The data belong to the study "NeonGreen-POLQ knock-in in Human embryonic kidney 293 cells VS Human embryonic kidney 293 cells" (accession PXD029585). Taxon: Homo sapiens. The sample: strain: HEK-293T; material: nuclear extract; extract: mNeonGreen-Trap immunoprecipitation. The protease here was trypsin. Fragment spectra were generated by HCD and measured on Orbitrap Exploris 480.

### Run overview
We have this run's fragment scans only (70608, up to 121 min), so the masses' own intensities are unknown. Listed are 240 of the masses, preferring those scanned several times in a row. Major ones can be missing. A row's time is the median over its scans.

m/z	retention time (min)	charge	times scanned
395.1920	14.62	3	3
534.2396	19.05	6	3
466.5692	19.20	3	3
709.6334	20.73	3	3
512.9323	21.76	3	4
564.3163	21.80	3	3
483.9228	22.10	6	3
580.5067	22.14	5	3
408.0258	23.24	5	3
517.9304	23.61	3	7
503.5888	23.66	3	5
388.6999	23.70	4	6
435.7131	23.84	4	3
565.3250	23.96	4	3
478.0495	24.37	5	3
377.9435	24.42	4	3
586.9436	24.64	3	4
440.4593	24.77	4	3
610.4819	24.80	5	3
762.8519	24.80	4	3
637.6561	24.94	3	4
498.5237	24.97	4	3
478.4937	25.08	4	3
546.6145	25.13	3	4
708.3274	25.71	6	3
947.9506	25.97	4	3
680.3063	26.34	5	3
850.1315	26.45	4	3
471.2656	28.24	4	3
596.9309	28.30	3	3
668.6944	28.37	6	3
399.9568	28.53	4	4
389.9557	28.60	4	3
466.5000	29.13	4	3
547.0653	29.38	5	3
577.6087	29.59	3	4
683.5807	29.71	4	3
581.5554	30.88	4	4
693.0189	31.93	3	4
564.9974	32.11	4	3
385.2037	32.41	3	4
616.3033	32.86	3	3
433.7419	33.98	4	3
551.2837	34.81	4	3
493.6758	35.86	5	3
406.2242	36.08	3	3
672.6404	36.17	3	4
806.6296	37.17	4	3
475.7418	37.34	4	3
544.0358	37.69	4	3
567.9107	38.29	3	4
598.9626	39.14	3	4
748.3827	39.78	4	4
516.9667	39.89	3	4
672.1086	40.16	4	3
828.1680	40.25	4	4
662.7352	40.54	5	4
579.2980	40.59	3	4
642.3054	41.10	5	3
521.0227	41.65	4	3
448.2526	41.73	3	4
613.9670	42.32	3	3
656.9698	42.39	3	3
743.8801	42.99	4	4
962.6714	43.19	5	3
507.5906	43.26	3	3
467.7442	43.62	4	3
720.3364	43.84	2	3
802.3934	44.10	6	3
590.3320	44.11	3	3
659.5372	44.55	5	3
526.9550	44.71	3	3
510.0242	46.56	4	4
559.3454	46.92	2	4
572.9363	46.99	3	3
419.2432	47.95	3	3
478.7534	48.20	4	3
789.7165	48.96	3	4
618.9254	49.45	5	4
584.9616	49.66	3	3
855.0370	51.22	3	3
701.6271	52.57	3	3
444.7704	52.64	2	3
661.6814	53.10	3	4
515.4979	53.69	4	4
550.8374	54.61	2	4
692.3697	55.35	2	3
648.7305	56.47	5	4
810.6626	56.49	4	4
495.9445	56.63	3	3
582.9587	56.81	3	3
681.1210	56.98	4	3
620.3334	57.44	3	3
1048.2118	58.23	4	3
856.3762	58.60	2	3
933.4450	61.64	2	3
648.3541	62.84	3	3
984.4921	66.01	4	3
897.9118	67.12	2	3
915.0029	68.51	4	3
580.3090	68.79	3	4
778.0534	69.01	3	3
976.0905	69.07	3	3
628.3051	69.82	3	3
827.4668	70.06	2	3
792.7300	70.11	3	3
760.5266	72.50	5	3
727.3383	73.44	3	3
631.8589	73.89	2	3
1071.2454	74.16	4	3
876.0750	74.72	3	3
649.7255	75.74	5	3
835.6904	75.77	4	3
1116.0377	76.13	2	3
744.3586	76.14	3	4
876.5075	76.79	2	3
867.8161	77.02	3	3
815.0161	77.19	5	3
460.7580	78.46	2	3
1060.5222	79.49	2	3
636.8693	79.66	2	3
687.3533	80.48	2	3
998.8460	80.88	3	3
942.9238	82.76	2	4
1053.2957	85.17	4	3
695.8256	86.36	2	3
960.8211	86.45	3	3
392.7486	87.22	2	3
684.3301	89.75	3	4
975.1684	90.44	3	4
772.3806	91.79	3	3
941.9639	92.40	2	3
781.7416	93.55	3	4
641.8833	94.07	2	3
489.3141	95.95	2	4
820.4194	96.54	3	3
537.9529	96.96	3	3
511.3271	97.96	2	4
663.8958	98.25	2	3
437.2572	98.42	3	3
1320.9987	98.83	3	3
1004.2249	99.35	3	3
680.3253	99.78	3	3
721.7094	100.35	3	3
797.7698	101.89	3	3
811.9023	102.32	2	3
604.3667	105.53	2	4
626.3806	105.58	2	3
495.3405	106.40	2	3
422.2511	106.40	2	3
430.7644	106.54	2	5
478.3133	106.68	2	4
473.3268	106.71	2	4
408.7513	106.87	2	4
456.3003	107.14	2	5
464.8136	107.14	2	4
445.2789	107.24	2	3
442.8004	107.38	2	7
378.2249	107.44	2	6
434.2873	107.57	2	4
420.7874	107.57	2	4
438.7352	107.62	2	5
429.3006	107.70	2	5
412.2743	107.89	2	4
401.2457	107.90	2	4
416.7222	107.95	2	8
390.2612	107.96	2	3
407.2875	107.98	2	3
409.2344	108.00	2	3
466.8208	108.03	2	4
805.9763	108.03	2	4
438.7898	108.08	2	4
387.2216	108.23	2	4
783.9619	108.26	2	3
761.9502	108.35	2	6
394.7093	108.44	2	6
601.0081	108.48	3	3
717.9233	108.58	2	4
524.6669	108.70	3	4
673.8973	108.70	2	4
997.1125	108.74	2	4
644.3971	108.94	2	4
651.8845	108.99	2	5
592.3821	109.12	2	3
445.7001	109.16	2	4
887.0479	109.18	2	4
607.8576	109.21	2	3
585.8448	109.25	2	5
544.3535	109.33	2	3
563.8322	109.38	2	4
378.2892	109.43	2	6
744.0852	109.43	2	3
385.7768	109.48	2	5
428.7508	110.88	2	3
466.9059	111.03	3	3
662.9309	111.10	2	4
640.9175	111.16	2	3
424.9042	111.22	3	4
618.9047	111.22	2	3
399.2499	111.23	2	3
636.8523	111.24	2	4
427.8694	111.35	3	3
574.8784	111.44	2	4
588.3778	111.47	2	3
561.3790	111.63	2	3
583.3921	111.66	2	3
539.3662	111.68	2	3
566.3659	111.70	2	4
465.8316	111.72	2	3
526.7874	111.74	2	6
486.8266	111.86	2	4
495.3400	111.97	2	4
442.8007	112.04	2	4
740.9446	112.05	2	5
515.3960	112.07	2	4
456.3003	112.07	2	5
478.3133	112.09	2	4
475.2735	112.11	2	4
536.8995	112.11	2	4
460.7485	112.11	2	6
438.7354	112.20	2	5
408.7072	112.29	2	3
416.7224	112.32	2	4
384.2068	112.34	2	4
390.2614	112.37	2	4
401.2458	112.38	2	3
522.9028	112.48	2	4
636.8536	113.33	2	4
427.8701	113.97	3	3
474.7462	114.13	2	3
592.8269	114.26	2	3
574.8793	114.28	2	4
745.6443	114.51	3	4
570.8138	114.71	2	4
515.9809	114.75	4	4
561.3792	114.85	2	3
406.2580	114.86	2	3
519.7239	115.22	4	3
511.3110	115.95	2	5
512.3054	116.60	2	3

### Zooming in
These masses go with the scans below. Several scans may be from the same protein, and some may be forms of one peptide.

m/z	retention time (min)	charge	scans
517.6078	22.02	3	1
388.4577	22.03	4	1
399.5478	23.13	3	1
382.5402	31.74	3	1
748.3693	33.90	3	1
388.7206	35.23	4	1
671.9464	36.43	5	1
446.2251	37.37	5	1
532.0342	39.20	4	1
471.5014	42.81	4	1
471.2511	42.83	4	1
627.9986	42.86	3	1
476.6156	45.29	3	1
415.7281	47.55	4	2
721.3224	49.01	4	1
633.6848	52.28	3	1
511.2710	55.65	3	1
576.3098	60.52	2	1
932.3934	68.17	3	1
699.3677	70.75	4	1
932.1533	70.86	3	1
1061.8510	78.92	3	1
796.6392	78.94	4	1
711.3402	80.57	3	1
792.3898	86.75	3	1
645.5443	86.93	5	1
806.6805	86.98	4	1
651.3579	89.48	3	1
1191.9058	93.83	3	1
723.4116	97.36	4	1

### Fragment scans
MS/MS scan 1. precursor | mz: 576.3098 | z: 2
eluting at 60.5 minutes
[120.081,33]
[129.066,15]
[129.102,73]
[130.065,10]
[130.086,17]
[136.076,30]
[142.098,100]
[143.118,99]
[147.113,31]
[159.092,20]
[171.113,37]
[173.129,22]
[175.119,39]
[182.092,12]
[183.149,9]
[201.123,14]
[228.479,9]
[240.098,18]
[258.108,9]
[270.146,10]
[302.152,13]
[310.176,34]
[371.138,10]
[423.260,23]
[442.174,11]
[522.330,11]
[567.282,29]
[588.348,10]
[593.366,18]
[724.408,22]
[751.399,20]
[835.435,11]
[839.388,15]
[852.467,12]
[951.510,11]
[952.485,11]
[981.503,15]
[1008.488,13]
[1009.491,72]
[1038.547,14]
Peak labels: 129.102 is y1-H2O; 130.086 is y1-NH3; 136.076 is imm Y; 143.118 is a2; 147.113 is y1; 171.113 is b2; 302.152 is int(MAV); 310.176 is y2; 423.260 is y3; 522.330 is y4; 593.366 is y5; 724.408 is y6; 835.435 is y7-NH3; 852.467 is y7; 981.503 is y8
Peptide candidates:
* GLEQMAVIYK - confident, 99%
From: Zinc finger protein 70 (ZNF70, Q9UC06)

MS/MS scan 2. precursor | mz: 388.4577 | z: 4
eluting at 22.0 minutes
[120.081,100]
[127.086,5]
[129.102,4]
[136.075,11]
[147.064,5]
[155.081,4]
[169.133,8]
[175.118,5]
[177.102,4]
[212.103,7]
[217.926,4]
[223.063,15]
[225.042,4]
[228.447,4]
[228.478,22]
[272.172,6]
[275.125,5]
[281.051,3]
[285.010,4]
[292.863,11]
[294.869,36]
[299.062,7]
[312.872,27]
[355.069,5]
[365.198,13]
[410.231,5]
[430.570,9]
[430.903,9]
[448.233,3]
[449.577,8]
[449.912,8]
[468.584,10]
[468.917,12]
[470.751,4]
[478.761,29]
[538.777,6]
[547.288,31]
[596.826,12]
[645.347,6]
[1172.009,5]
Peak labels: 120.081 is imm F; 127.086 is int(GP-CO); 155.081 is int(GP); 175.118 is y1; 177.102 is a2; 212.103 is int(GGP); 275.125 is int(HH); 365.198 is y8+++; 410.231 is y6++; 430.570 is y10+++; 430.903 is y10+++ isotope; 449.577 is y11+++; 449.912 is y11+++ isotope; 468.584 is y12+++; 468.917 is y12+++ isotope; 478.761 is y7++; 538.777 is y8-NH3++; 547.288 is y8++; 596.826 is y9++; 645.347 is y10++
Peptide candidates:
* FGGPVHHQAQR[Methyl]FR - leaning, 80%
* none of these - doubtful, 20%
From: ELAV-like protein 1 (ELAVL1, Q15717), if the peptide is right

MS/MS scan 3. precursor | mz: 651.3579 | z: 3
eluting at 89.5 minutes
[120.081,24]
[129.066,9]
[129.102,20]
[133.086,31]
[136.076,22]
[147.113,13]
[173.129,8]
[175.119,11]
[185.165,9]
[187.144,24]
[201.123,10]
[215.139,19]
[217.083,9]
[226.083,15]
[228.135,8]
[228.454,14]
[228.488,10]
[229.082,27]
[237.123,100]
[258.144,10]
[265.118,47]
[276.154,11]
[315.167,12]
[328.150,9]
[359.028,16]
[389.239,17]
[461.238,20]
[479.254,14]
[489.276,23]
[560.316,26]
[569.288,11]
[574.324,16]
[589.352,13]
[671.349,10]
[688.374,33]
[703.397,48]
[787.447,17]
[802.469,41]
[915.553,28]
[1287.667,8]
Peak labels: 129.102 is y1-H2O; 136.076 is imm Y; 147.113 is y1; 173.129 is int(SL-CO); 187.144 is int(LT-CO); 201.123 is int(SL); 215.139 is int(LT); 217.083 is int(TD); 237.123 is a2; 258.144 is y2-H2O; 265.118 is b2; 276.154 is y2; 315.167 is int(NSL); 389.239 is y3; 461.238 is b4-H2O; 479.254 is b4; 574.324 is b5-H2O; 589.352 is y5; 703.397 is y6; 802.469 is y7; 915.553 is y8
Peptide candidates:
* TYLTITDTQLVNSLLEK - confident, 99%
From: RRP12-like protein (RRP12, Q5JTH9)

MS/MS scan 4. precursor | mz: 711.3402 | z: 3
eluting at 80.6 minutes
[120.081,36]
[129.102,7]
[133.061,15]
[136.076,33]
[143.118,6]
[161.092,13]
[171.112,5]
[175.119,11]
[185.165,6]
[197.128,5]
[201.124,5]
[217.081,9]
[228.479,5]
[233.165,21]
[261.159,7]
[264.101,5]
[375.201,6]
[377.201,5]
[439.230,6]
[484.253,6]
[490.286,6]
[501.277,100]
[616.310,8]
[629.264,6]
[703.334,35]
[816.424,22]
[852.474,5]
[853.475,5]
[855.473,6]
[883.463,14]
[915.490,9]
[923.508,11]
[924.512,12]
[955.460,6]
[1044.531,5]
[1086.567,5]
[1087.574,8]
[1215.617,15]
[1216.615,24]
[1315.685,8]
Peak labels: 129.102 is y1-H2O; 217.081 is b2; 377.201 is y3; 490.286 is y4
Peptide candidates:
* SEAPETPMEEEAELVLTEK - tentative, 60%
* none of these - tentative, 40%
From: RRP12-like protein (RRP12, Q5JTH9), if the peptide is right
Likely co-fragmented peptide: LFNLVHQAYEVLSDPQTR (3+), giving 175.119 is y1; 261.159 is b2; 375.201 is b3; 501.277 is y4; 703.334 is y6; 816.424 is y7; 852.474 is b7; 915.490 is y8; 923.508 is b8; 1044.531 is y9; 1086.567 is b9; 1215.617 is b10

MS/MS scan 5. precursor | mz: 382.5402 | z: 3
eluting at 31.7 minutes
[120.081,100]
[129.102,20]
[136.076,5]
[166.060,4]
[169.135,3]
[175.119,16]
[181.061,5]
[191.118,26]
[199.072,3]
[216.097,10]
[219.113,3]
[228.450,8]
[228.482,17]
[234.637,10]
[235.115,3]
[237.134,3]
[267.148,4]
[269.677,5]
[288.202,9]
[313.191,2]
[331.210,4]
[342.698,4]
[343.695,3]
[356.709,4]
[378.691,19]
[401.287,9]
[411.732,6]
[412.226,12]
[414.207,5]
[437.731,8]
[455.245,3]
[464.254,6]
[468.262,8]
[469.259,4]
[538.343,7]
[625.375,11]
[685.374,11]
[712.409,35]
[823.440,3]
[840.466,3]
Peak labels: 120.081 is imm F; 175.119 is y1; 191.118 is a2; 216.097 is int(SQ); 219.113 is b2; 269.677 is y4++; 288.202 is y2; 313.191 is y5++; 356.709 is y6++; 401.287 is y3; 411.732 is y7-H2O++; 412.226 is y7-NH3++; 455.245 is y8-H2O++; 464.254 is y8++; 538.343 is y4; 625.375 is y5; 712.409 is y6; 823.440 is y7-NH3; 840.466 is y7
Peptide candidates:
* AFSQSSHLLR - confident, 99%
From: Zinc finger protein 70 (ZNF70, Q9UC06)

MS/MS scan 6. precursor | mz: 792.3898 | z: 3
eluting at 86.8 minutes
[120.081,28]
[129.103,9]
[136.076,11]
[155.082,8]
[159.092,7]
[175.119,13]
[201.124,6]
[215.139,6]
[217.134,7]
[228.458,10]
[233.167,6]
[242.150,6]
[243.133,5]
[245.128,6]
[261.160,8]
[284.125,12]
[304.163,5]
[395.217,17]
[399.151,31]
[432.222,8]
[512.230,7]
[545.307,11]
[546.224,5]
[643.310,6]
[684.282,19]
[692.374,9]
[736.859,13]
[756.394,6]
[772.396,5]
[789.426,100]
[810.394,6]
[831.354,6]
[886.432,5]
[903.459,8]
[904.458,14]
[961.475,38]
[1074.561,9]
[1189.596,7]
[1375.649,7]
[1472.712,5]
Peak labels: 120.081 is imm F; 155.082 is int(PG); 175.119 is y1; 215.139 is a2; 217.134 is int(FP-CO); 233.167 is int(LF-CO); 242.150 is int(LQ); 243.133 is b2; 245.128 is int(FP); 261.160 is int(LF); 284.125 is int(PGE); 304.163 is y2; 395.217 is y6++; 399.151 is int(PGED); 432.222 is y3; 545.307 is y4; 643.310 is b6; 692.374 is y5; 736.859 is y13++; 756.394 is b7; 772.396 is y6-NH3; 789.426 is y6; 810.394 is y14++; 886.432 is b8-NH3; 903.459 is b8; 904.458 is y7; 961.475 is y8; 1074.561 is y9; 1189.596 is y10; 1375.649 is y12; 1472.712 is y13
Peptide candidates:
* LESQQGLFPGEDLGDPFLQER - confident, 99%
From: Zinc finger protein 70 (ZNF70, Q9UC06)

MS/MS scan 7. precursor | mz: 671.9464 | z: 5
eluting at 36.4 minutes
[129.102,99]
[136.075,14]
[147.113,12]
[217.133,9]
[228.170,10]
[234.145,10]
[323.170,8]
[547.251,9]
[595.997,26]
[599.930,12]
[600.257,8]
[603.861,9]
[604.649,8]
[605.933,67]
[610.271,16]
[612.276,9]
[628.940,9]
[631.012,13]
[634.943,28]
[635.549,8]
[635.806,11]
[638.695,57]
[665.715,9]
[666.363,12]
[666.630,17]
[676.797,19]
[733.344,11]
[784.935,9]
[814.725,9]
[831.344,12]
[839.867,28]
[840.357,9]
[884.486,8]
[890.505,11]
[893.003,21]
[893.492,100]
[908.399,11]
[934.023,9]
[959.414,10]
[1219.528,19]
Peak labels: 129.102 is y1-H2O; 136.075 is imm Y; 147.113 is y1; 603.861 is y12++; 612.276 is b10++; 631.012 is y18+++; 676.797 is b11++; 733.344 is b12++; 784.935 is y15++
Peptide candidates:
* HQKEAEEEELEIPPQYQAGGSGIHRPVAKK - tentative, 60%
* none of these - tentative, 40%
From: RRP12-like protein (RRP12, Q5JTH9), if the peptide is right

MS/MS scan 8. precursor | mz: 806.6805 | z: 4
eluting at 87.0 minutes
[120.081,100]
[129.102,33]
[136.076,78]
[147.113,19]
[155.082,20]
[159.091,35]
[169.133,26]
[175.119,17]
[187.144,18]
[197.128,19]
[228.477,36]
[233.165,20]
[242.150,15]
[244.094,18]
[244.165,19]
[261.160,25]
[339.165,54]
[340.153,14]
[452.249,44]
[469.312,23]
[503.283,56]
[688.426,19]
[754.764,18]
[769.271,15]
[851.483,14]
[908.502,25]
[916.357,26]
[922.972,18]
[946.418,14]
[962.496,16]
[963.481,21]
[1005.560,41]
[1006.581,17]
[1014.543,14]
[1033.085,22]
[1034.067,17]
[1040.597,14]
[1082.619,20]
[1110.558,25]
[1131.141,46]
Peak labels: 120.081 is imm F; 129.102 is y1-H2O; 136.076 is imm Y; 147.113 is y1; 159.091 is imm W; 169.133 is int(PV-CO); 197.128 is int(PV); 242.150 is int(LQ); 244.094 is b2; 244.165 is y2; 339.165 is b3-H2O; 340.153 is b3-NH3; 469.312 is y4; 1033.085 is y18++; 1040.597 is y9; 1082.619 is y19++; 1131.141 is y20++
Peptide candidates:
* QDLEAWGYPVTLQVYHGLLSFTVHPKPK - fairly confident, 90%
From: RRP12-like protein (RRP12, Q5JTH9)
Likely co-fragmented peptide: SWDHNEFFAQFAGDHTLLTPGYSVIIEK (4+), giving 688.426 is y6; 851.483 is y7; 916.357 is b7; 1005.560 is y9

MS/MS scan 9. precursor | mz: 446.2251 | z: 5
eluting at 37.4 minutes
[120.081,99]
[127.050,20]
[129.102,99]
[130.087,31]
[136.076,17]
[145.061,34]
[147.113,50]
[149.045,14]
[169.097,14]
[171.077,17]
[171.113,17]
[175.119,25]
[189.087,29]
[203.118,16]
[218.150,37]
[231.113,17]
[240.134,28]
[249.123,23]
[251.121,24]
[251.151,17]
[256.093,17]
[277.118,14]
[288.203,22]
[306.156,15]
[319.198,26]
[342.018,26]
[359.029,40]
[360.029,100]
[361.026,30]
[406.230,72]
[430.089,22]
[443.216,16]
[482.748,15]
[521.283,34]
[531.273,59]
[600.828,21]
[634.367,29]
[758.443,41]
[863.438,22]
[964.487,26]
Peak labels: 120.081 is imm F; 127.050 is b2-H2O; 129.102 is y1-H2O; 130.087 is y1-NH3; 145.061 is b2; 147.113 is y1; 218.150 is y2; 240.134 is int(APA); 256.093 is b3-H2O; 306.156 is int(PAH); 319.198 is y3; 406.230 is y4; 443.216 is int(PAHH); 600.828 is y12++; 758.443 is y8
Peptide candidates:
* GSEFMFEKAPAHHPAAISTAK - fairly confident, 90%
From: RRP12-like protein (RRP12, Q5JTH9)

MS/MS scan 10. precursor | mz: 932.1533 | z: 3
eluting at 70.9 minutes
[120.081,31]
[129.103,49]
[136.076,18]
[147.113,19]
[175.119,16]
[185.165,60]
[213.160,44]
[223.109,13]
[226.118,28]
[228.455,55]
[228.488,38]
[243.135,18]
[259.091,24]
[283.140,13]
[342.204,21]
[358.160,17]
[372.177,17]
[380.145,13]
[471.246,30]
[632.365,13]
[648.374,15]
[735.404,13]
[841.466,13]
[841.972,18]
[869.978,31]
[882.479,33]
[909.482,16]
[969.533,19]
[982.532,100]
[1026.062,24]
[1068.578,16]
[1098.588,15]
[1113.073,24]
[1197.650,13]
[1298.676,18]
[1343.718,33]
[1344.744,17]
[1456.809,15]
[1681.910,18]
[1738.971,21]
Peak labels: 120.081 is imm F; 129.103 is y1-H2O; 147.113 is y1; 185.165 is a2; 213.160 is b2; 226.118 is int(PQ); 243.135 is int(LE); 259.091 is int(EE); 283.140 is int(PQG); 342.204 is b3; 358.160 is int(EEV); 372.177 is int(LEE); 471.246 is b4; 632.365 is y5; 841.466 is y15++; 841.972 is y15++ isotope; 869.978 is y16++; 969.533 is y8; 982.532 is y18++; 1026.062 is y19++; 1113.073 is y21++; 1343.718 is y11; 1456.809 is y12; 1681.910 is y15; 1738.971 is y16
Peptide candidates:
* VLEEVCASPQGPGALFVQSHLEDLKK - confident, 99%
From: RRP12-like protein (RRP12, Q5JTH9)

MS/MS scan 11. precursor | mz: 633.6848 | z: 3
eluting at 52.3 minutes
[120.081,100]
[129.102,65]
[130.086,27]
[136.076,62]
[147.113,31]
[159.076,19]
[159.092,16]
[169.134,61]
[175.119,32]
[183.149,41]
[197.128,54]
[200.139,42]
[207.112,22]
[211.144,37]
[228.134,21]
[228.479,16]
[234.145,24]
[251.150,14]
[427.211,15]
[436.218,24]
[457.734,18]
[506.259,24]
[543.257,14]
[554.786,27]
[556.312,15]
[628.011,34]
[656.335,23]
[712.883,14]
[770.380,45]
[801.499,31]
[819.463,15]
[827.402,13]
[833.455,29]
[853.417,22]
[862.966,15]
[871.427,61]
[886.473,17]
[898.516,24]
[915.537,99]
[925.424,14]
Peak labels: 129.102 is y1-H2O; 130.086 is y1-NH3; 147.113 is y1; 159.076 is a2; 200.139 is int(IN-CO); 228.134 is int(IN); 234.145 is y2; 427.211 is b8-H2O++; 436.218 is b8++; 543.257 is b5; 628.011 is precursor-NH3+++; 656.335 is b6; 712.883 is b13++; 770.380 is b7; 801.499 is y7; 833.455 is b15++; 853.417 is b8-H2O; 871.427 is b8; 898.516 is y8-NH3; 915.537 is y8
Peptide candidates:
* DAERAINTLNGLRLQSK - confident, 99%
From: ELAV-like protein 1 (ELAVL1, Q15717)

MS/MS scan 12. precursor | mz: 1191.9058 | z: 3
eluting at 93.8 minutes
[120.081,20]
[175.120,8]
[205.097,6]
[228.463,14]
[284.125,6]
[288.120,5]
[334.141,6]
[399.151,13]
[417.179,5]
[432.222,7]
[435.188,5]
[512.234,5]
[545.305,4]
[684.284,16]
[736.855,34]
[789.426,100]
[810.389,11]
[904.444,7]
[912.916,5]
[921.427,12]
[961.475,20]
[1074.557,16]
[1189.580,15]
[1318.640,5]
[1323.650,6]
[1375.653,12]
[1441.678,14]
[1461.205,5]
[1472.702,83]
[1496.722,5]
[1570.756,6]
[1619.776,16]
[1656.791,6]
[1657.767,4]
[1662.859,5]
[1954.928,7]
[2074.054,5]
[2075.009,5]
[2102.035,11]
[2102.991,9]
Compared with scan 6, this peptide measures about 1198.55 Da heavier. The peaks in common include that scan's y7, y8, y9, y10, y12, y13, y13++ and y14++. Shifted by that mass: that scan's b2 to 1441.678 (b12 here), b7 to 1954.928 (b17 here).
Peak labels: 120.081 is imm F; 175.120 is y1; 205.097 is b2; 284.125 is int(PGE); 288.120 is int(GET); 334.141 is b3; 399.151 is int(PGED); 417.179 is b4-H2O; 432.222 is y3; 435.188 is b4; 512.234 is int(PGEDL); 545.305 is y4; 736.855 is y13++; 789.426 is y6; 810.389 is y14++; 904.444 is y7; 912.916 is b16-NH3++; 921.427 is b16++; 961.475 is y8; 1074.557 is y9; 1189.580 is y10; 1318.640 is y11; 1375.653 is y12; 1441.678 is b12; 1461.205 is y25++; 1472.702 is y13; 1496.722 is y26++; 1619.776 is y14; 1954.928 is b17
Peptide candidates:
* FGETFAFENRLESQQGLFPGEDLGDPFLQER - confident, 99%
From: Zinc finger protein 70 (ZNF70, Q9UC06)

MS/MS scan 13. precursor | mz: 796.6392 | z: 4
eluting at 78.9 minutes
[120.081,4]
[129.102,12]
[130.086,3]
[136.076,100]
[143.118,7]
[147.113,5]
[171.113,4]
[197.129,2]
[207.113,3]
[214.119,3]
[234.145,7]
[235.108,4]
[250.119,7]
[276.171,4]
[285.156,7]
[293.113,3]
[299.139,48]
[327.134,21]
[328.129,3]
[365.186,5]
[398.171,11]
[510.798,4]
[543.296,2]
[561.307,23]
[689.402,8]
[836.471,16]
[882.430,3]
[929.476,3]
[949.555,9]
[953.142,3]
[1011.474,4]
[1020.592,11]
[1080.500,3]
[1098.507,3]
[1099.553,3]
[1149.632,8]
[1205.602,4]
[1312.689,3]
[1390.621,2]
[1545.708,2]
Peak labels: 120.081 is imm F; 129.102 is y1-H2O; 130.086 is y1-NH3; 136.076 is imm Y; 143.118 is int(AV-CO); 147.113 is y1; 171.113 is int(AV); 197.129 is int(PV); 207.113 is int(YA-CO); 214.119 is int(VN); 234.145 is y2; 235.108 is int(YA); 276.171 is int(FK); 285.156 is int(AVN); 293.113 is int(YE); 299.139 is a2; 327.134 is b2; 365.186 is y3; 398.171 is b3; 510.798 is y9++; 543.296 is y5-H2O; 561.307 is y5; 689.402 is y6; 836.471 is y7; 949.555 is y8; 953.142 is y25+++; 1020.592 is y9; 1149.632 is y10; 1205.602 is y21++; 1312.689 is y11
Peptide candidates:
* YYAVNYPLRDGIDDESYEAIFKPVMSK - confident, 99%
From: Histone deacetylase 1 (HDAC1, Q13547)

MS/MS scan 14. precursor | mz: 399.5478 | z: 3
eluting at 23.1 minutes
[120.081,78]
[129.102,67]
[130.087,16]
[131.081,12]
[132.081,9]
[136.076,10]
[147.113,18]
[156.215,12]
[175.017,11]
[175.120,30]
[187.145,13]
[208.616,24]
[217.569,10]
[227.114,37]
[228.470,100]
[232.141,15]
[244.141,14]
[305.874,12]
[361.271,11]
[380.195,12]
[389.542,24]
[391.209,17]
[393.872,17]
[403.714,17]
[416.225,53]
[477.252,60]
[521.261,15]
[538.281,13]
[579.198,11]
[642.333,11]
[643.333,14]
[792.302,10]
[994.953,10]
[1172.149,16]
Peak labels: 120.081 is imm F; 175.120 is y1; 208.616 is y4++; 227.114 is b2-NH3; 232.141 is y2; 244.141 is b2; 391.209 is b3; 393.872 is precursor-NH3+++; 403.714 is y7++; 416.225 is y4; 477.252 is y8++; 538.281 is b4; 642.333 is y6-NH3
Peptide candidates:
* SRFFSRPSGR - confident, 99%
From: RRP12-like protein (RRP12, Q5JTH9)

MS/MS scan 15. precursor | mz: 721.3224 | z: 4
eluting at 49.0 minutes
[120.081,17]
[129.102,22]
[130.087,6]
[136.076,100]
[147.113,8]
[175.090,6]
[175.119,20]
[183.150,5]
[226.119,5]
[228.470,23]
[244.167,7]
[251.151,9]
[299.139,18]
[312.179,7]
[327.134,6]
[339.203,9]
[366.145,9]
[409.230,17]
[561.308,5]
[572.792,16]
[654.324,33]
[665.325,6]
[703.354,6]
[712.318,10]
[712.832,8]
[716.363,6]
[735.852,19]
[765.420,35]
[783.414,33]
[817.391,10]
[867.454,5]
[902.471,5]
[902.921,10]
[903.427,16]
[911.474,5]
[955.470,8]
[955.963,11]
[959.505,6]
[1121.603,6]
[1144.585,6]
Peak labels: 136.076 is imm Y; 175.090 is a2; 175.119 is y1; 299.139 is int(YY-CO); 312.179 is y2; 327.134 is int(YY); 366.145 is b3; 409.230 is y3; 572.792 is y10++; 654.324 is y11++; 735.852 is y12++; 765.420 is y6; 817.391 is y13++; 902.471 is y7; 902.921 is y15++; 903.427 is y15++ isotope; 959.505 is y8; 1144.585 is y10
Peptide candidates:
* VCYYYDGDVGNYYYGQGHPMKPHR - fairly confident, 90%
From: Histone deacetylase 1 (HDAC1, Q13547)

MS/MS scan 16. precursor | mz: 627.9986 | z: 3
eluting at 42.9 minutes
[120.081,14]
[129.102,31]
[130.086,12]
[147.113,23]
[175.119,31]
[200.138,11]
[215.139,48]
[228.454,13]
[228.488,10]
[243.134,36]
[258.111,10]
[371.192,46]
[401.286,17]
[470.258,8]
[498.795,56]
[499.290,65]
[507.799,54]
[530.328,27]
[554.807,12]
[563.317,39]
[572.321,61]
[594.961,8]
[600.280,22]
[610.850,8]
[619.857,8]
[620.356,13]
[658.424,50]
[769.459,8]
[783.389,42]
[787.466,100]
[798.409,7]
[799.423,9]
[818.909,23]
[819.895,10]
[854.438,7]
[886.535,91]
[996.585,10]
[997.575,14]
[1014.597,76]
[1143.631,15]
Peak labels: 120.081 is imm F; 129.102 is y1-H2O; 130.086 is y1-NH3; 147.113 is y1; 783.389 is b14++; 818.909 is b15++
Peptide candidates:
* FFSRPSGRSDLTVDAVK - tentative, 60%
* none of these - tentative, 40%
From: RRP12-like protein (RRP12, Q5JTH9), if the peptide is right
Likely co-fragmented peptide: LEQVEKELLR (2+), giving 175.119 is y1; 243.134 is b2; 371.192 is b3; 401.286 is y3; 470.258 is b4; 530.328 is y4; 658.424 is y5; 787.466 is y6; 886.535 is y7; 1014.597 is y8; 1143.631 is y9

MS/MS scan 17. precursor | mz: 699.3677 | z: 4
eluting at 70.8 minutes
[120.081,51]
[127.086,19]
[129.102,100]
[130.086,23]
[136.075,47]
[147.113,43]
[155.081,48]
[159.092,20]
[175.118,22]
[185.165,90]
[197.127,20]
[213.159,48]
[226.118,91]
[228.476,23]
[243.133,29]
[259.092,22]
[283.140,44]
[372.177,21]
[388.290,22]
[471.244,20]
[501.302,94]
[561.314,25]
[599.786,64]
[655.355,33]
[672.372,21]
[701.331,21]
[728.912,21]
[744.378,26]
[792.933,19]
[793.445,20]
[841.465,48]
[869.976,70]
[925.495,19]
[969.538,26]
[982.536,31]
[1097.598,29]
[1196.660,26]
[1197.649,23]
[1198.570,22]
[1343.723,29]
Same neutral mass as scan 10, at another charge and at about the same time. Recurring here: that scan's b2, b4, y1, y8, y11, y15++, y16++ and y18++.
Peak labels: 120.081 is imm F; 127.086 is int(GP-CO); 129.102 is y1-H2O; 130.086 is y1-NH3; 147.113 is y1; 155.081 is int(GP); 185.165 is a2; 213.159 is b2; 226.118 is int(PQ); 243.133 is int(LE); 259.092 is int(EE); 283.140 is int(PQG); 372.177 is int(LEE); 388.290 is y3; 471.244 is b4; 561.314 is y15+++; 655.355 is y18+++; 672.372 is y11++; 728.912 is y12++; 792.933 is y14++; 841.465 is y15++; 869.976 is y16++; 925.495 is y17-NH3++; 969.538 is y8; 982.536 is y18++; 1097.598 is y9; 1196.660 is y10; 1343.723 is y11
Peptide candidates:
* VLEEVCASPQGPGALFVQSHLEDLKK - confident, 99%
From: RRP12-like protein (RRP12, Q5JTH9)

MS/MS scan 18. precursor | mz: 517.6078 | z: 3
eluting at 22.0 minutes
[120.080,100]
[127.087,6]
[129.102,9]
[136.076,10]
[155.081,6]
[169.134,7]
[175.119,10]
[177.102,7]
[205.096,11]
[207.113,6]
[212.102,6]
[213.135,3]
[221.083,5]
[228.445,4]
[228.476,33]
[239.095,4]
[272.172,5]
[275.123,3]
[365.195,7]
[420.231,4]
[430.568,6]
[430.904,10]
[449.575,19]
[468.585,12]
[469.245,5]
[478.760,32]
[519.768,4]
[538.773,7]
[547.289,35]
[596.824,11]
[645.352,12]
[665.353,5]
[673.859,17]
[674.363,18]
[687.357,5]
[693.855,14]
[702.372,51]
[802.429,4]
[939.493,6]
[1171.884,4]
Peak labels: 120.080 is imm F; 127.087 is int(GP-CO); 155.081 is int(GP); 175.119 is y1; 177.102 is a2; 205.096 is b2; 212.102 is int(GGP); 275.123 is int(HH); 430.568 is y10+++; 430.904 is y10+++ isotope; 449.575 is y11+++; 468.585 is y12+++; 478.760 is y7++; 538.773 is y8-NH3++; 547.289 is y8++; 596.824 is y9++; 645.352 is y10++; 665.353 is y11-NH3++; 673.859 is y11++; 674.363 is y11++ isotope; 693.855 is y12-NH3++; 702.372 is y12++; 802.429 is y6-NH3; 939.493 is y7-NH3
Peptide candidates:
* FGGPVHHQAQR[Methyl]FR - fairly confident, 85%
* none of these - doubtful, 15%
From: ELAV-like protein 1 (ELAVL1, Q15717)

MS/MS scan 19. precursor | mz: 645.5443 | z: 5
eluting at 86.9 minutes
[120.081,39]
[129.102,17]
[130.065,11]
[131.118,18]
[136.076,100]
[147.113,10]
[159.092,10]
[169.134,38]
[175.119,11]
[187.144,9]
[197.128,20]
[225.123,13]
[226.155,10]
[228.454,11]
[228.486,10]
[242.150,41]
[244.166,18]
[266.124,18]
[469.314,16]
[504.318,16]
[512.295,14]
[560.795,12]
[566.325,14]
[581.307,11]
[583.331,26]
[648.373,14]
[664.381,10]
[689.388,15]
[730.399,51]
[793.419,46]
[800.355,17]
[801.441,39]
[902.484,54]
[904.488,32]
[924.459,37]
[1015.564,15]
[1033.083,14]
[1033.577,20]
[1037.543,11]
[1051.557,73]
The same neutral mass as scan 8, at another charge and at about the same time. Recurring here: that scan's y1, y2, y4 and y18++.
Peak labels: 120.081 is imm F; 129.102 is y1-H2O; 136.076 is imm Y; 147.113 is y1; 159.092 is imm W; 226.155 is y2-H2O; 244.166 is y2; 469.314 is y4; 800.355 is b7; 1033.083 is y18++; 1033.577 is y18++ isotope
Peptide candidates:
* QDLEAWGYPVTLQVYHGLLSFTVHPKPK - tentative, 60%
* none of these - tentative, 40%
From: RRP12-like protein (RRP12, Q5JTH9), if the peptide is right

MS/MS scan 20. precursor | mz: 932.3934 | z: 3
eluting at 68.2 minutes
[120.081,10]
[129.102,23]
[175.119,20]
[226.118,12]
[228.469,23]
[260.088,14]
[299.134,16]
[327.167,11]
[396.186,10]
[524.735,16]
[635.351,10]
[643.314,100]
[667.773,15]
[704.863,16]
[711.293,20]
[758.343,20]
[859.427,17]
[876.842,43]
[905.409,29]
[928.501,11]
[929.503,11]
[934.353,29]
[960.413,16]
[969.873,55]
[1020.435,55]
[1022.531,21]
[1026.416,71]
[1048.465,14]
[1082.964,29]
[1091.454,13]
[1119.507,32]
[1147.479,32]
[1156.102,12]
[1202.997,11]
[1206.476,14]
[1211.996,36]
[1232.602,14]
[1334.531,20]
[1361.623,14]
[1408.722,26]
Peak labels: 175.119 is y1; 260.088 is b3; 524.735 is y8++; 711.293 is y11++; 876.842 is y14++; 934.353 is y15++; 969.873 is y16++; 1026.416 is y17++; 1048.465 is y8; 1082.964 is y18++; 1147.479 is y19++; 1202.997 is y20-H2O++; 1211.996 is y20++
Peptide candidates:
* GDSIEEILADSEDEEDNEEEERSR - fairly confident, 90%
From: RRP12-like protein (RRP12, Q5JTH9)

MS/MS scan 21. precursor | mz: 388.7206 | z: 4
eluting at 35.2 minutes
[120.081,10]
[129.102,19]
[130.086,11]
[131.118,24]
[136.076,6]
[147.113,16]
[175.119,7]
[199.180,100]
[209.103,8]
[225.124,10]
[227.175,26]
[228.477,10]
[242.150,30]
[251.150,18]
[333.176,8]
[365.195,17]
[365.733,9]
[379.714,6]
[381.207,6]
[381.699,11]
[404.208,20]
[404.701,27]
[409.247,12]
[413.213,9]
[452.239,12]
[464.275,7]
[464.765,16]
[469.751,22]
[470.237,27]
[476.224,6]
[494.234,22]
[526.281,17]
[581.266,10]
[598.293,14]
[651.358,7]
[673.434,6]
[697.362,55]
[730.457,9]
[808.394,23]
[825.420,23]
Peak labels: 129.102 is y1-H2O; 130.086 is y1-NH3; 147.113 is y1; 251.150 is b2; 365.195 is b3; 365.733 is y7++; 409.247 is y8++; 464.275 is y9-H2O++; 464.765 is y9-NH3++; 476.224 is b4-H2O; 494.234 is b4; 651.358 is y12++; 673.434 is y6; 730.457 is y7
Peptide candidates:
* LHNELQSGSLRLGK - confident, 99%
From: RRP12-like protein (RRP12, Q5JTH9)

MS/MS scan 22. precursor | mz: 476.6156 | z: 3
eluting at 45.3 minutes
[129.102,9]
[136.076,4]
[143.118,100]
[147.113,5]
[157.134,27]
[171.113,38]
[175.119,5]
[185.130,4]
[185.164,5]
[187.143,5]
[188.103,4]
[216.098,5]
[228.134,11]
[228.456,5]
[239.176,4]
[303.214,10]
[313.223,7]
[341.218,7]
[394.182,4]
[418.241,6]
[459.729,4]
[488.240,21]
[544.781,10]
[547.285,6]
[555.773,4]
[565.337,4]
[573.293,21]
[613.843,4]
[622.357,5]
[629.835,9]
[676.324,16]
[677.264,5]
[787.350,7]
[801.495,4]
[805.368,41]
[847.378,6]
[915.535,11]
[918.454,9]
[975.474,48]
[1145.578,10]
Relative to scan 11, this peptide measures about 471.21 Da lighter. The peaks in common include scan 11's y1, y7 and y8. Moved by the same mass: that scan's b6 to 185.130 (b2 here).
Peak labels: 129.102 is y1-H2O; 147.113 is y1; 157.134 is a2; 185.130 is b2; 565.337 is y10++; 613.843 is y11-NH3++; 622.357 is y11++; 801.495 is y7; 915.535 is y8
Peptide candidates:
* AINTLNGLRLQSK - fairly confident, 90%
From: ELAV-like protein 1 (ELAVL1, Q15717)
Likely co-fragmented peptide: AVIGIGIEEEDRK (3+), giving 171.113 is b2; 303.214 is y2; 341.218 is b4; 418.241 is y3; 547.285 is y4; 676.324 is y5; 805.368 is y6; 918.454 is y7; 975.474 is y8; 1145.578 is y10

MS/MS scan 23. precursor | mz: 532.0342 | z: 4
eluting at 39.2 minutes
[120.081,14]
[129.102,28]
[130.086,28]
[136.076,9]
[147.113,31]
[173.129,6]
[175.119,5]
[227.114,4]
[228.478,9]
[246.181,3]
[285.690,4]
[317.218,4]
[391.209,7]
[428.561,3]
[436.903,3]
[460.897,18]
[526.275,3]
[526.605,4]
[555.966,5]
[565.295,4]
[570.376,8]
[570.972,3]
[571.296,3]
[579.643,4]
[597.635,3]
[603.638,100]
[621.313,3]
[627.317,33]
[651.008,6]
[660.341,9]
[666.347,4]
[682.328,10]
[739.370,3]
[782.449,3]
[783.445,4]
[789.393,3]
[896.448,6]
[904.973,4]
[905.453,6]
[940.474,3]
Peak labels: 120.081 is imm F; 129.102 is y1-H2O; 130.086 is y1-NH3; 147.113 is y1; 227.114 is b2-NH3; 246.181 is y2; 317.218 is y3; 391.209 is b3; 460.897 is b12+++; 565.295 is b15+++; 603.638 is b16+++; 627.317 is b17+++; 660.341 is b18+++; 682.328 is b12-NH3++; 789.393 is b14-NH3++; 896.448 is b16-NH3++; 940.474 is b17++
Peptide candidates:
* SRFFSRPSGRSDLTVDAVK - fairly confident, 90%
From: RRP12-like protein (RRP12, Q5JTH9)

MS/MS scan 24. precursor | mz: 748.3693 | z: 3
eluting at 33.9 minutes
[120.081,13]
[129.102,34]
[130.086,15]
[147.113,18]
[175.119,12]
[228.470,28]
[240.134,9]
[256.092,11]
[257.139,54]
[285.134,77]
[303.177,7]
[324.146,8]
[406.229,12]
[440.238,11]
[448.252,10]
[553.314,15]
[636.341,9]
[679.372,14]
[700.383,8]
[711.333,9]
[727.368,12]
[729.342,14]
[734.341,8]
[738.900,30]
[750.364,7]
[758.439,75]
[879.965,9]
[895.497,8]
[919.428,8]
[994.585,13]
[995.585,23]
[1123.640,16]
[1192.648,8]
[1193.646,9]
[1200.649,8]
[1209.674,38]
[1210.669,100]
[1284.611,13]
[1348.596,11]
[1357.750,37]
Against scan 9, the neutral mass is about 16.00 Da heavier. Shared peaks include scan 9's y1, y4 and y8.
Peak labels: 120.081 is imm F; 129.102 is y1-H2O; 130.086 is y1-NH3; 147.113 is y1; 240.134 is int(APA); 256.092 is b3-H2O; 406.229 is y4; 448.252 is y9++; 636.341 is y13++; 700.383 is y14++; 758.439 is y8; 895.497 is y9; 919.428 is b17++; 1200.649 is y12; 1348.596 is b12
Peptide candidates:
* GSEFM[Oxidation]FEKAPAHHPAAISTAK - fairly confident, 90%
From: RRP12-like protein (RRP12, Q5JTH9)

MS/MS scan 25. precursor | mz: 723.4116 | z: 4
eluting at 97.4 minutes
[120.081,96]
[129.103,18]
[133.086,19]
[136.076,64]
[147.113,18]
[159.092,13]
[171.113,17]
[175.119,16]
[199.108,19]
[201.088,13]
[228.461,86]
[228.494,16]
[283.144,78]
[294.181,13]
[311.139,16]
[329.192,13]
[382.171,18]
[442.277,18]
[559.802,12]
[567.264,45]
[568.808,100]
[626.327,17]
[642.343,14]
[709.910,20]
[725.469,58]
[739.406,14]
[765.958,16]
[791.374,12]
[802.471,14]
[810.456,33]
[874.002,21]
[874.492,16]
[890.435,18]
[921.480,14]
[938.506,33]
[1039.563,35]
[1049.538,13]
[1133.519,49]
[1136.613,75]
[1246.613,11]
Peak labels: 129.103 is y1-H2O; 136.076 is imm Y; 147.113 is y1; 765.958 is b13++; 802.471 is y7; 874.002 is b15++
Peptide candidates:
* RAVLETIRTYLTITDTQLVNSLLEK - tentative, 60%
* none of these - tentative, 40%
From: RRP12-like protein (RRP12, Q5JTH9), if the peptide is right

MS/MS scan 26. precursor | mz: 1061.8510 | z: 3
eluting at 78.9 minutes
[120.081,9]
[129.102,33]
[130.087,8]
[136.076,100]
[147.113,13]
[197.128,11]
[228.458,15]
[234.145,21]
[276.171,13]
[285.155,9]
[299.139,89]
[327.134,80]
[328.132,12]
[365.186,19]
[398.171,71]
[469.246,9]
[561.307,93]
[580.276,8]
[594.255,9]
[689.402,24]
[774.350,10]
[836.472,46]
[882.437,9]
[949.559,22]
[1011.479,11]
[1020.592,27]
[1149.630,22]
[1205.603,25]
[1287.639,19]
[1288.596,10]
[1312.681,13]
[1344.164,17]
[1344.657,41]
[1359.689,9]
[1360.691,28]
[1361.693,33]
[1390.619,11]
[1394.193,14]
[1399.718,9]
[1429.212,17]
The same neutral mass as scan 13, in a different charge state and at about the same time. Shared peaks include that scan's y3, y5, y6, y7, y8, y9, y10 and y21++.
Peak labels: 120.081 is imm F; 129.102 is y1-H2O; 130.087 is y1-NH3; 136.076 is imm Y; 147.113 is y1; 197.128 is int(PV); 234.145 is y2; 276.171 is int(FK); 285.155 is int(AVN); 299.139 is a2; 327.134 is b2; 365.186 is y3; 398.171 is b3; 561.307 is y5; 594.255 is b5-NH3; 689.402 is y6; 774.350 is b6; 836.472 is y7; 949.559 is y8; 1020.592 is y9; 1149.630 is y10; 1205.603 is y21++; 1344.164 is y23++; 1344.657 is y23++ isotope; 1399.718 is y12; 1429.212 is y25++
Peptide candidates:
* YYAVNYPLRDGIDDESYEAIFKPVMSK - confident, 99%
From: Histone deacetylase 1 (HDAC1, Q13547)

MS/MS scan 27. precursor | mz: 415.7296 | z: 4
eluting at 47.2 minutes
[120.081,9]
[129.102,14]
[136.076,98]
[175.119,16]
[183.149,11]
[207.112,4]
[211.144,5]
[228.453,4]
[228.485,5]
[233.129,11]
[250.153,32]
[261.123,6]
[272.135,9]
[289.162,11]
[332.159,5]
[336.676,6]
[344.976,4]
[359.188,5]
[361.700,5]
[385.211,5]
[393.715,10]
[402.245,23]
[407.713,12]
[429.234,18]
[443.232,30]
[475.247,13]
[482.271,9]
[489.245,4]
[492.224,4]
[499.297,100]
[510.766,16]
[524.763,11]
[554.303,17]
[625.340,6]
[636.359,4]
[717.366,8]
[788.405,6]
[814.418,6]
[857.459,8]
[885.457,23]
Peak labels: 136.076 is imm Y; 175.119 is y1; 183.149 is int(IP-CO); 211.144 is int(IP); 233.129 is int(PY-CO); 250.153 is y4++; 261.123 is int(PY); 272.135 is y2-NH3; 289.162 is y2; 332.159 is int(PYA); 402.245 is y3; 407.713 is b7++; 443.232 is b8++; 482.271 is y4-NH3; 499.297 is y4; 524.763 is b9++; 554.303 is b5; 814.418 is b7; 857.459 is a8; 885.457 is b8
Peptide candidates:
* KGRPDPYAYIPLNR - confident, 99%
From: RRP12-like protein (RRP12, Q5JTH9)

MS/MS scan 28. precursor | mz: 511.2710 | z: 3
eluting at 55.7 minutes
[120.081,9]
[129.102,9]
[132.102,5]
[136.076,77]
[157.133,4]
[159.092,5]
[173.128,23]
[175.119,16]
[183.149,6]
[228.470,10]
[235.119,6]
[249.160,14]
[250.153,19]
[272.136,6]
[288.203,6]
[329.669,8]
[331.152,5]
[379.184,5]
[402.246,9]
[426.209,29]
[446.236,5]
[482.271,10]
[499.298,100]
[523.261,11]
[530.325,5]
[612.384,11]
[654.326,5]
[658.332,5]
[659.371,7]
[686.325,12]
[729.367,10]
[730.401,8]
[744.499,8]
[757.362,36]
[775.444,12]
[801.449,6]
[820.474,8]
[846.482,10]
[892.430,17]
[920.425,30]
Against scan 27, this peptide measures about 128.10 Da lighter. The peaks in common include that scan's y1, y3, y4 and y4++. Shifted by that mass, divided by the ion's charge: that scan's b5 to 426.209 (b4 here), b7 to 686.325 (b6 here), b8 to 757.362 (b7 here), b8++ to 379.184 (b7++ here).
Peak labels: 136.076 is imm Y; 175.119 is y1; 250.153 is y4++; 272.136 is y2-NH3; 379.184 is b7++; 402.246 is y3; 426.209 is b4; 482.271 is y4-NH3; 499.298 is y4; 523.261 is b5; 612.384 is y5; 658.332 is a6; 686.325 is b6; 729.367 is a7; 757.362 is b7; 775.444 is y6; 846.482 is y7; 892.430 is a8; 920.425 is b8
Peptide candidates:
* GRPDPYAYIPLNR - confident, 99%
From: RRP12-like protein (RRP12, Q5JTH9)

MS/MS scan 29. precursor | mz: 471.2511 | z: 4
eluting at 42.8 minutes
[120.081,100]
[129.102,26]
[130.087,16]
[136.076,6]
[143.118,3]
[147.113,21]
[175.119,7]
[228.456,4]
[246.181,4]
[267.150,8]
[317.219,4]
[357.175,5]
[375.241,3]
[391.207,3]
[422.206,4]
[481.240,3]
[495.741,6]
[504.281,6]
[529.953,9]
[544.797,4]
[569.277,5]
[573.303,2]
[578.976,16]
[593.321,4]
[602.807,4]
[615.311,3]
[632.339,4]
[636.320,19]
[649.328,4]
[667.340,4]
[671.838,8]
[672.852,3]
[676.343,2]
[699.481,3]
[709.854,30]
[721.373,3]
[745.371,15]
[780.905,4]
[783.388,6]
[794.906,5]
Compared with scan 23, this peptide measures about 243.13 Da lighter. Shared peaks include scan 23's y1, y2 and y3.
Peak labels: 120.081 is imm F; 129.102 is y1-H2O; 130.087 is y1-NH3; 147.113 is y1; 246.181 is y2; 267.150 is a2; 317.219 is y3; 391.207 is int(FSR); 529.953 is y15+++; 569.277 is b10++; 578.976 is y16+++; 667.340 is b12-H2O++; 676.343 is b12++; 783.388 is b14++
Peptide candidates:
* FFSRPSGRSDLTVDAVK - confident, 99%
From: RRP12-like protein (RRP12, Q5JTH9)

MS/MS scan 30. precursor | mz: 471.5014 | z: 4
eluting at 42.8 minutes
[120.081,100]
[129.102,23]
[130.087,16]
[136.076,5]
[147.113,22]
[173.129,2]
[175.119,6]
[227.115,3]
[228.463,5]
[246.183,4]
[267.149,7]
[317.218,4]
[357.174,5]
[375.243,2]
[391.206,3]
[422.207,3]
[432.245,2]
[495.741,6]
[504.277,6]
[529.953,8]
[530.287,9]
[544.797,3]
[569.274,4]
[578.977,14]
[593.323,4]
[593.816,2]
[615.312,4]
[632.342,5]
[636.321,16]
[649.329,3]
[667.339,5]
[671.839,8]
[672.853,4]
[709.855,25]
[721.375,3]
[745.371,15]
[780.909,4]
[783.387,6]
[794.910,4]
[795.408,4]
Peak labels: 120.081 is imm F; 129.102 is y1-H2O; 130.087 is y1-NH3; 147.113 is y1; 246.183 is y2; 267.149 is a2; 317.218 is y3; 391.206 is int(FSR); 432.245 is y4; 529.953 is y15+++; 530.287 is y15+++ isotope; 569.274 is b10++; 578.977 is y16+++; 667.339 is b12-H2O++; 672.853 is y13++; 783.387 is b14++
Peptide candidates:
* FFSRPSGRSDLTVDAVK at M+1 - confident, 99%
From: RRP12-like protein (RRP12, Q5JTH9)

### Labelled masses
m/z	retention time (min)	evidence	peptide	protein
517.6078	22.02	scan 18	FGGPVHHQAQR[Methyl]FR	ELAVL1
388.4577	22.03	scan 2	FGGPVHHQAQR[Methyl]FR (uncertain)	ELAVL1, if the peptide is right
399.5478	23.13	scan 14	SRFFSRPSGR	RRP12
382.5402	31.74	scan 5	AFSQSSHLLR	ZNF70
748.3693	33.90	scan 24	GSEFM[Oxidation]FEKAPAHHPAAISTAK	RRP12
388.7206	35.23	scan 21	LHNELQSGSLRLGK	RRP12
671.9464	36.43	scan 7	HQKEAEEEELEIPPQYQAGGSGIHRPVAKK (uncertain)	RRP12, if the peptide is right
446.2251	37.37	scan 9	GSEFMFEKAPAHHPAAISTAK	RRP12
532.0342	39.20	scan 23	SRFFSRPSGRSDLTVDAVK	RRP12
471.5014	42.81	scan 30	FFSRPSGRSDLTVDAVK at M+1	RRP12
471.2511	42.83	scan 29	FFSRPSGRSDLTVDAVK	RRP12
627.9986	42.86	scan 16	FFSRPSGRSDLTVDAVK (uncertain)	RRP12, if the peptide is right
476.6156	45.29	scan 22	AINTLNGLRLQSK	ELAVL1
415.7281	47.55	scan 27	KGRPDPYAYIPLNR	RRP12
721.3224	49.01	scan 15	VCYYYDGDVGNYYYGQGHPMKPHR	HDAC1
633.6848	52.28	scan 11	DAERAINTLNGLRLQSK	ELAVL1
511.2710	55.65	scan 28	GRPDPYAYIPLNR	RRP12
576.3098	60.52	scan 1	GLEQMAVIYK	ZNF70
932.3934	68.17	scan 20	GDSIEEILADSEDEEDNEEEERSR	RRP12
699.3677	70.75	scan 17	VLEEVCASPQGPGALFVQSHLEDLKK	RRP12
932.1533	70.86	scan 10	VLEEVCASPQGPGALFVQSHLEDLKK	RRP12
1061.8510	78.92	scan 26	YYAVNYPLRDGIDDESYEAIFKPVMSK	HDAC1
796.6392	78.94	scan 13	YYAVNYPLRDGIDDESYEAIFKPVMSK	HDAC1
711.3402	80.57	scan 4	SEAPETPMEEEAELVLTEK (uncertain)	RRP12, if the peptide is right
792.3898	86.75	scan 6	LESQQGLFPGEDLGDPFLQER	ZNF70
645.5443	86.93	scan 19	QDLEAWGYPVTLQVYHGLLSFTVHPKPK (uncertain)	RRP12, if the peptide is right
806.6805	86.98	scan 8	QDLEAWGYPVTLQVYHGLLSFTVHPKPK	RRP12
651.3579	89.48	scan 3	TYLTITDTQLVNSLLEK	RRP12
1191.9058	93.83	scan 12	FGETFAFENRLESQQGLFPGEDLGDPFLQER	ZNF70
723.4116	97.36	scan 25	RAVLETIRTYLTITDTQLVNSLLEK (uncertain)	RRP12, if the peptide is right

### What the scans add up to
- Scans 1, 5, 6 and 12: 4 peptides of Zinc finger protein 70 (ZNF70, Q9UC06). These scans cover residues 9-49 and 148-157 of its 446 residues.
- Scans 3, 8, 9, 10, 14, 17, 20, 21, 23, 24, 27, 28, 29 and 30: 11 peptides of RRP12-like protein (RRP12, Q5JTH9). These scans cover residues 39-71, 224-251, 266-286, 719-735, 794-819, 1070-1093 and 1245-1258 of its 1297 residues. Scans 4, 7, 16, 19 and 25 may belong here too.
- Scans 11, 18 and 22: 3 peptides of ELAV-like protein 1 (ELAVL1, Q15717). These scans cover residues 73-89 and 207-219 of its 326 residues. Scan 2 may belong here too.
- Scans 13, 15 and 26: 2 peptides of Histone deacetylase 1 (HDAC1, Q13547). These scans cover residues 11-34 and 221-247 of its 482 residues.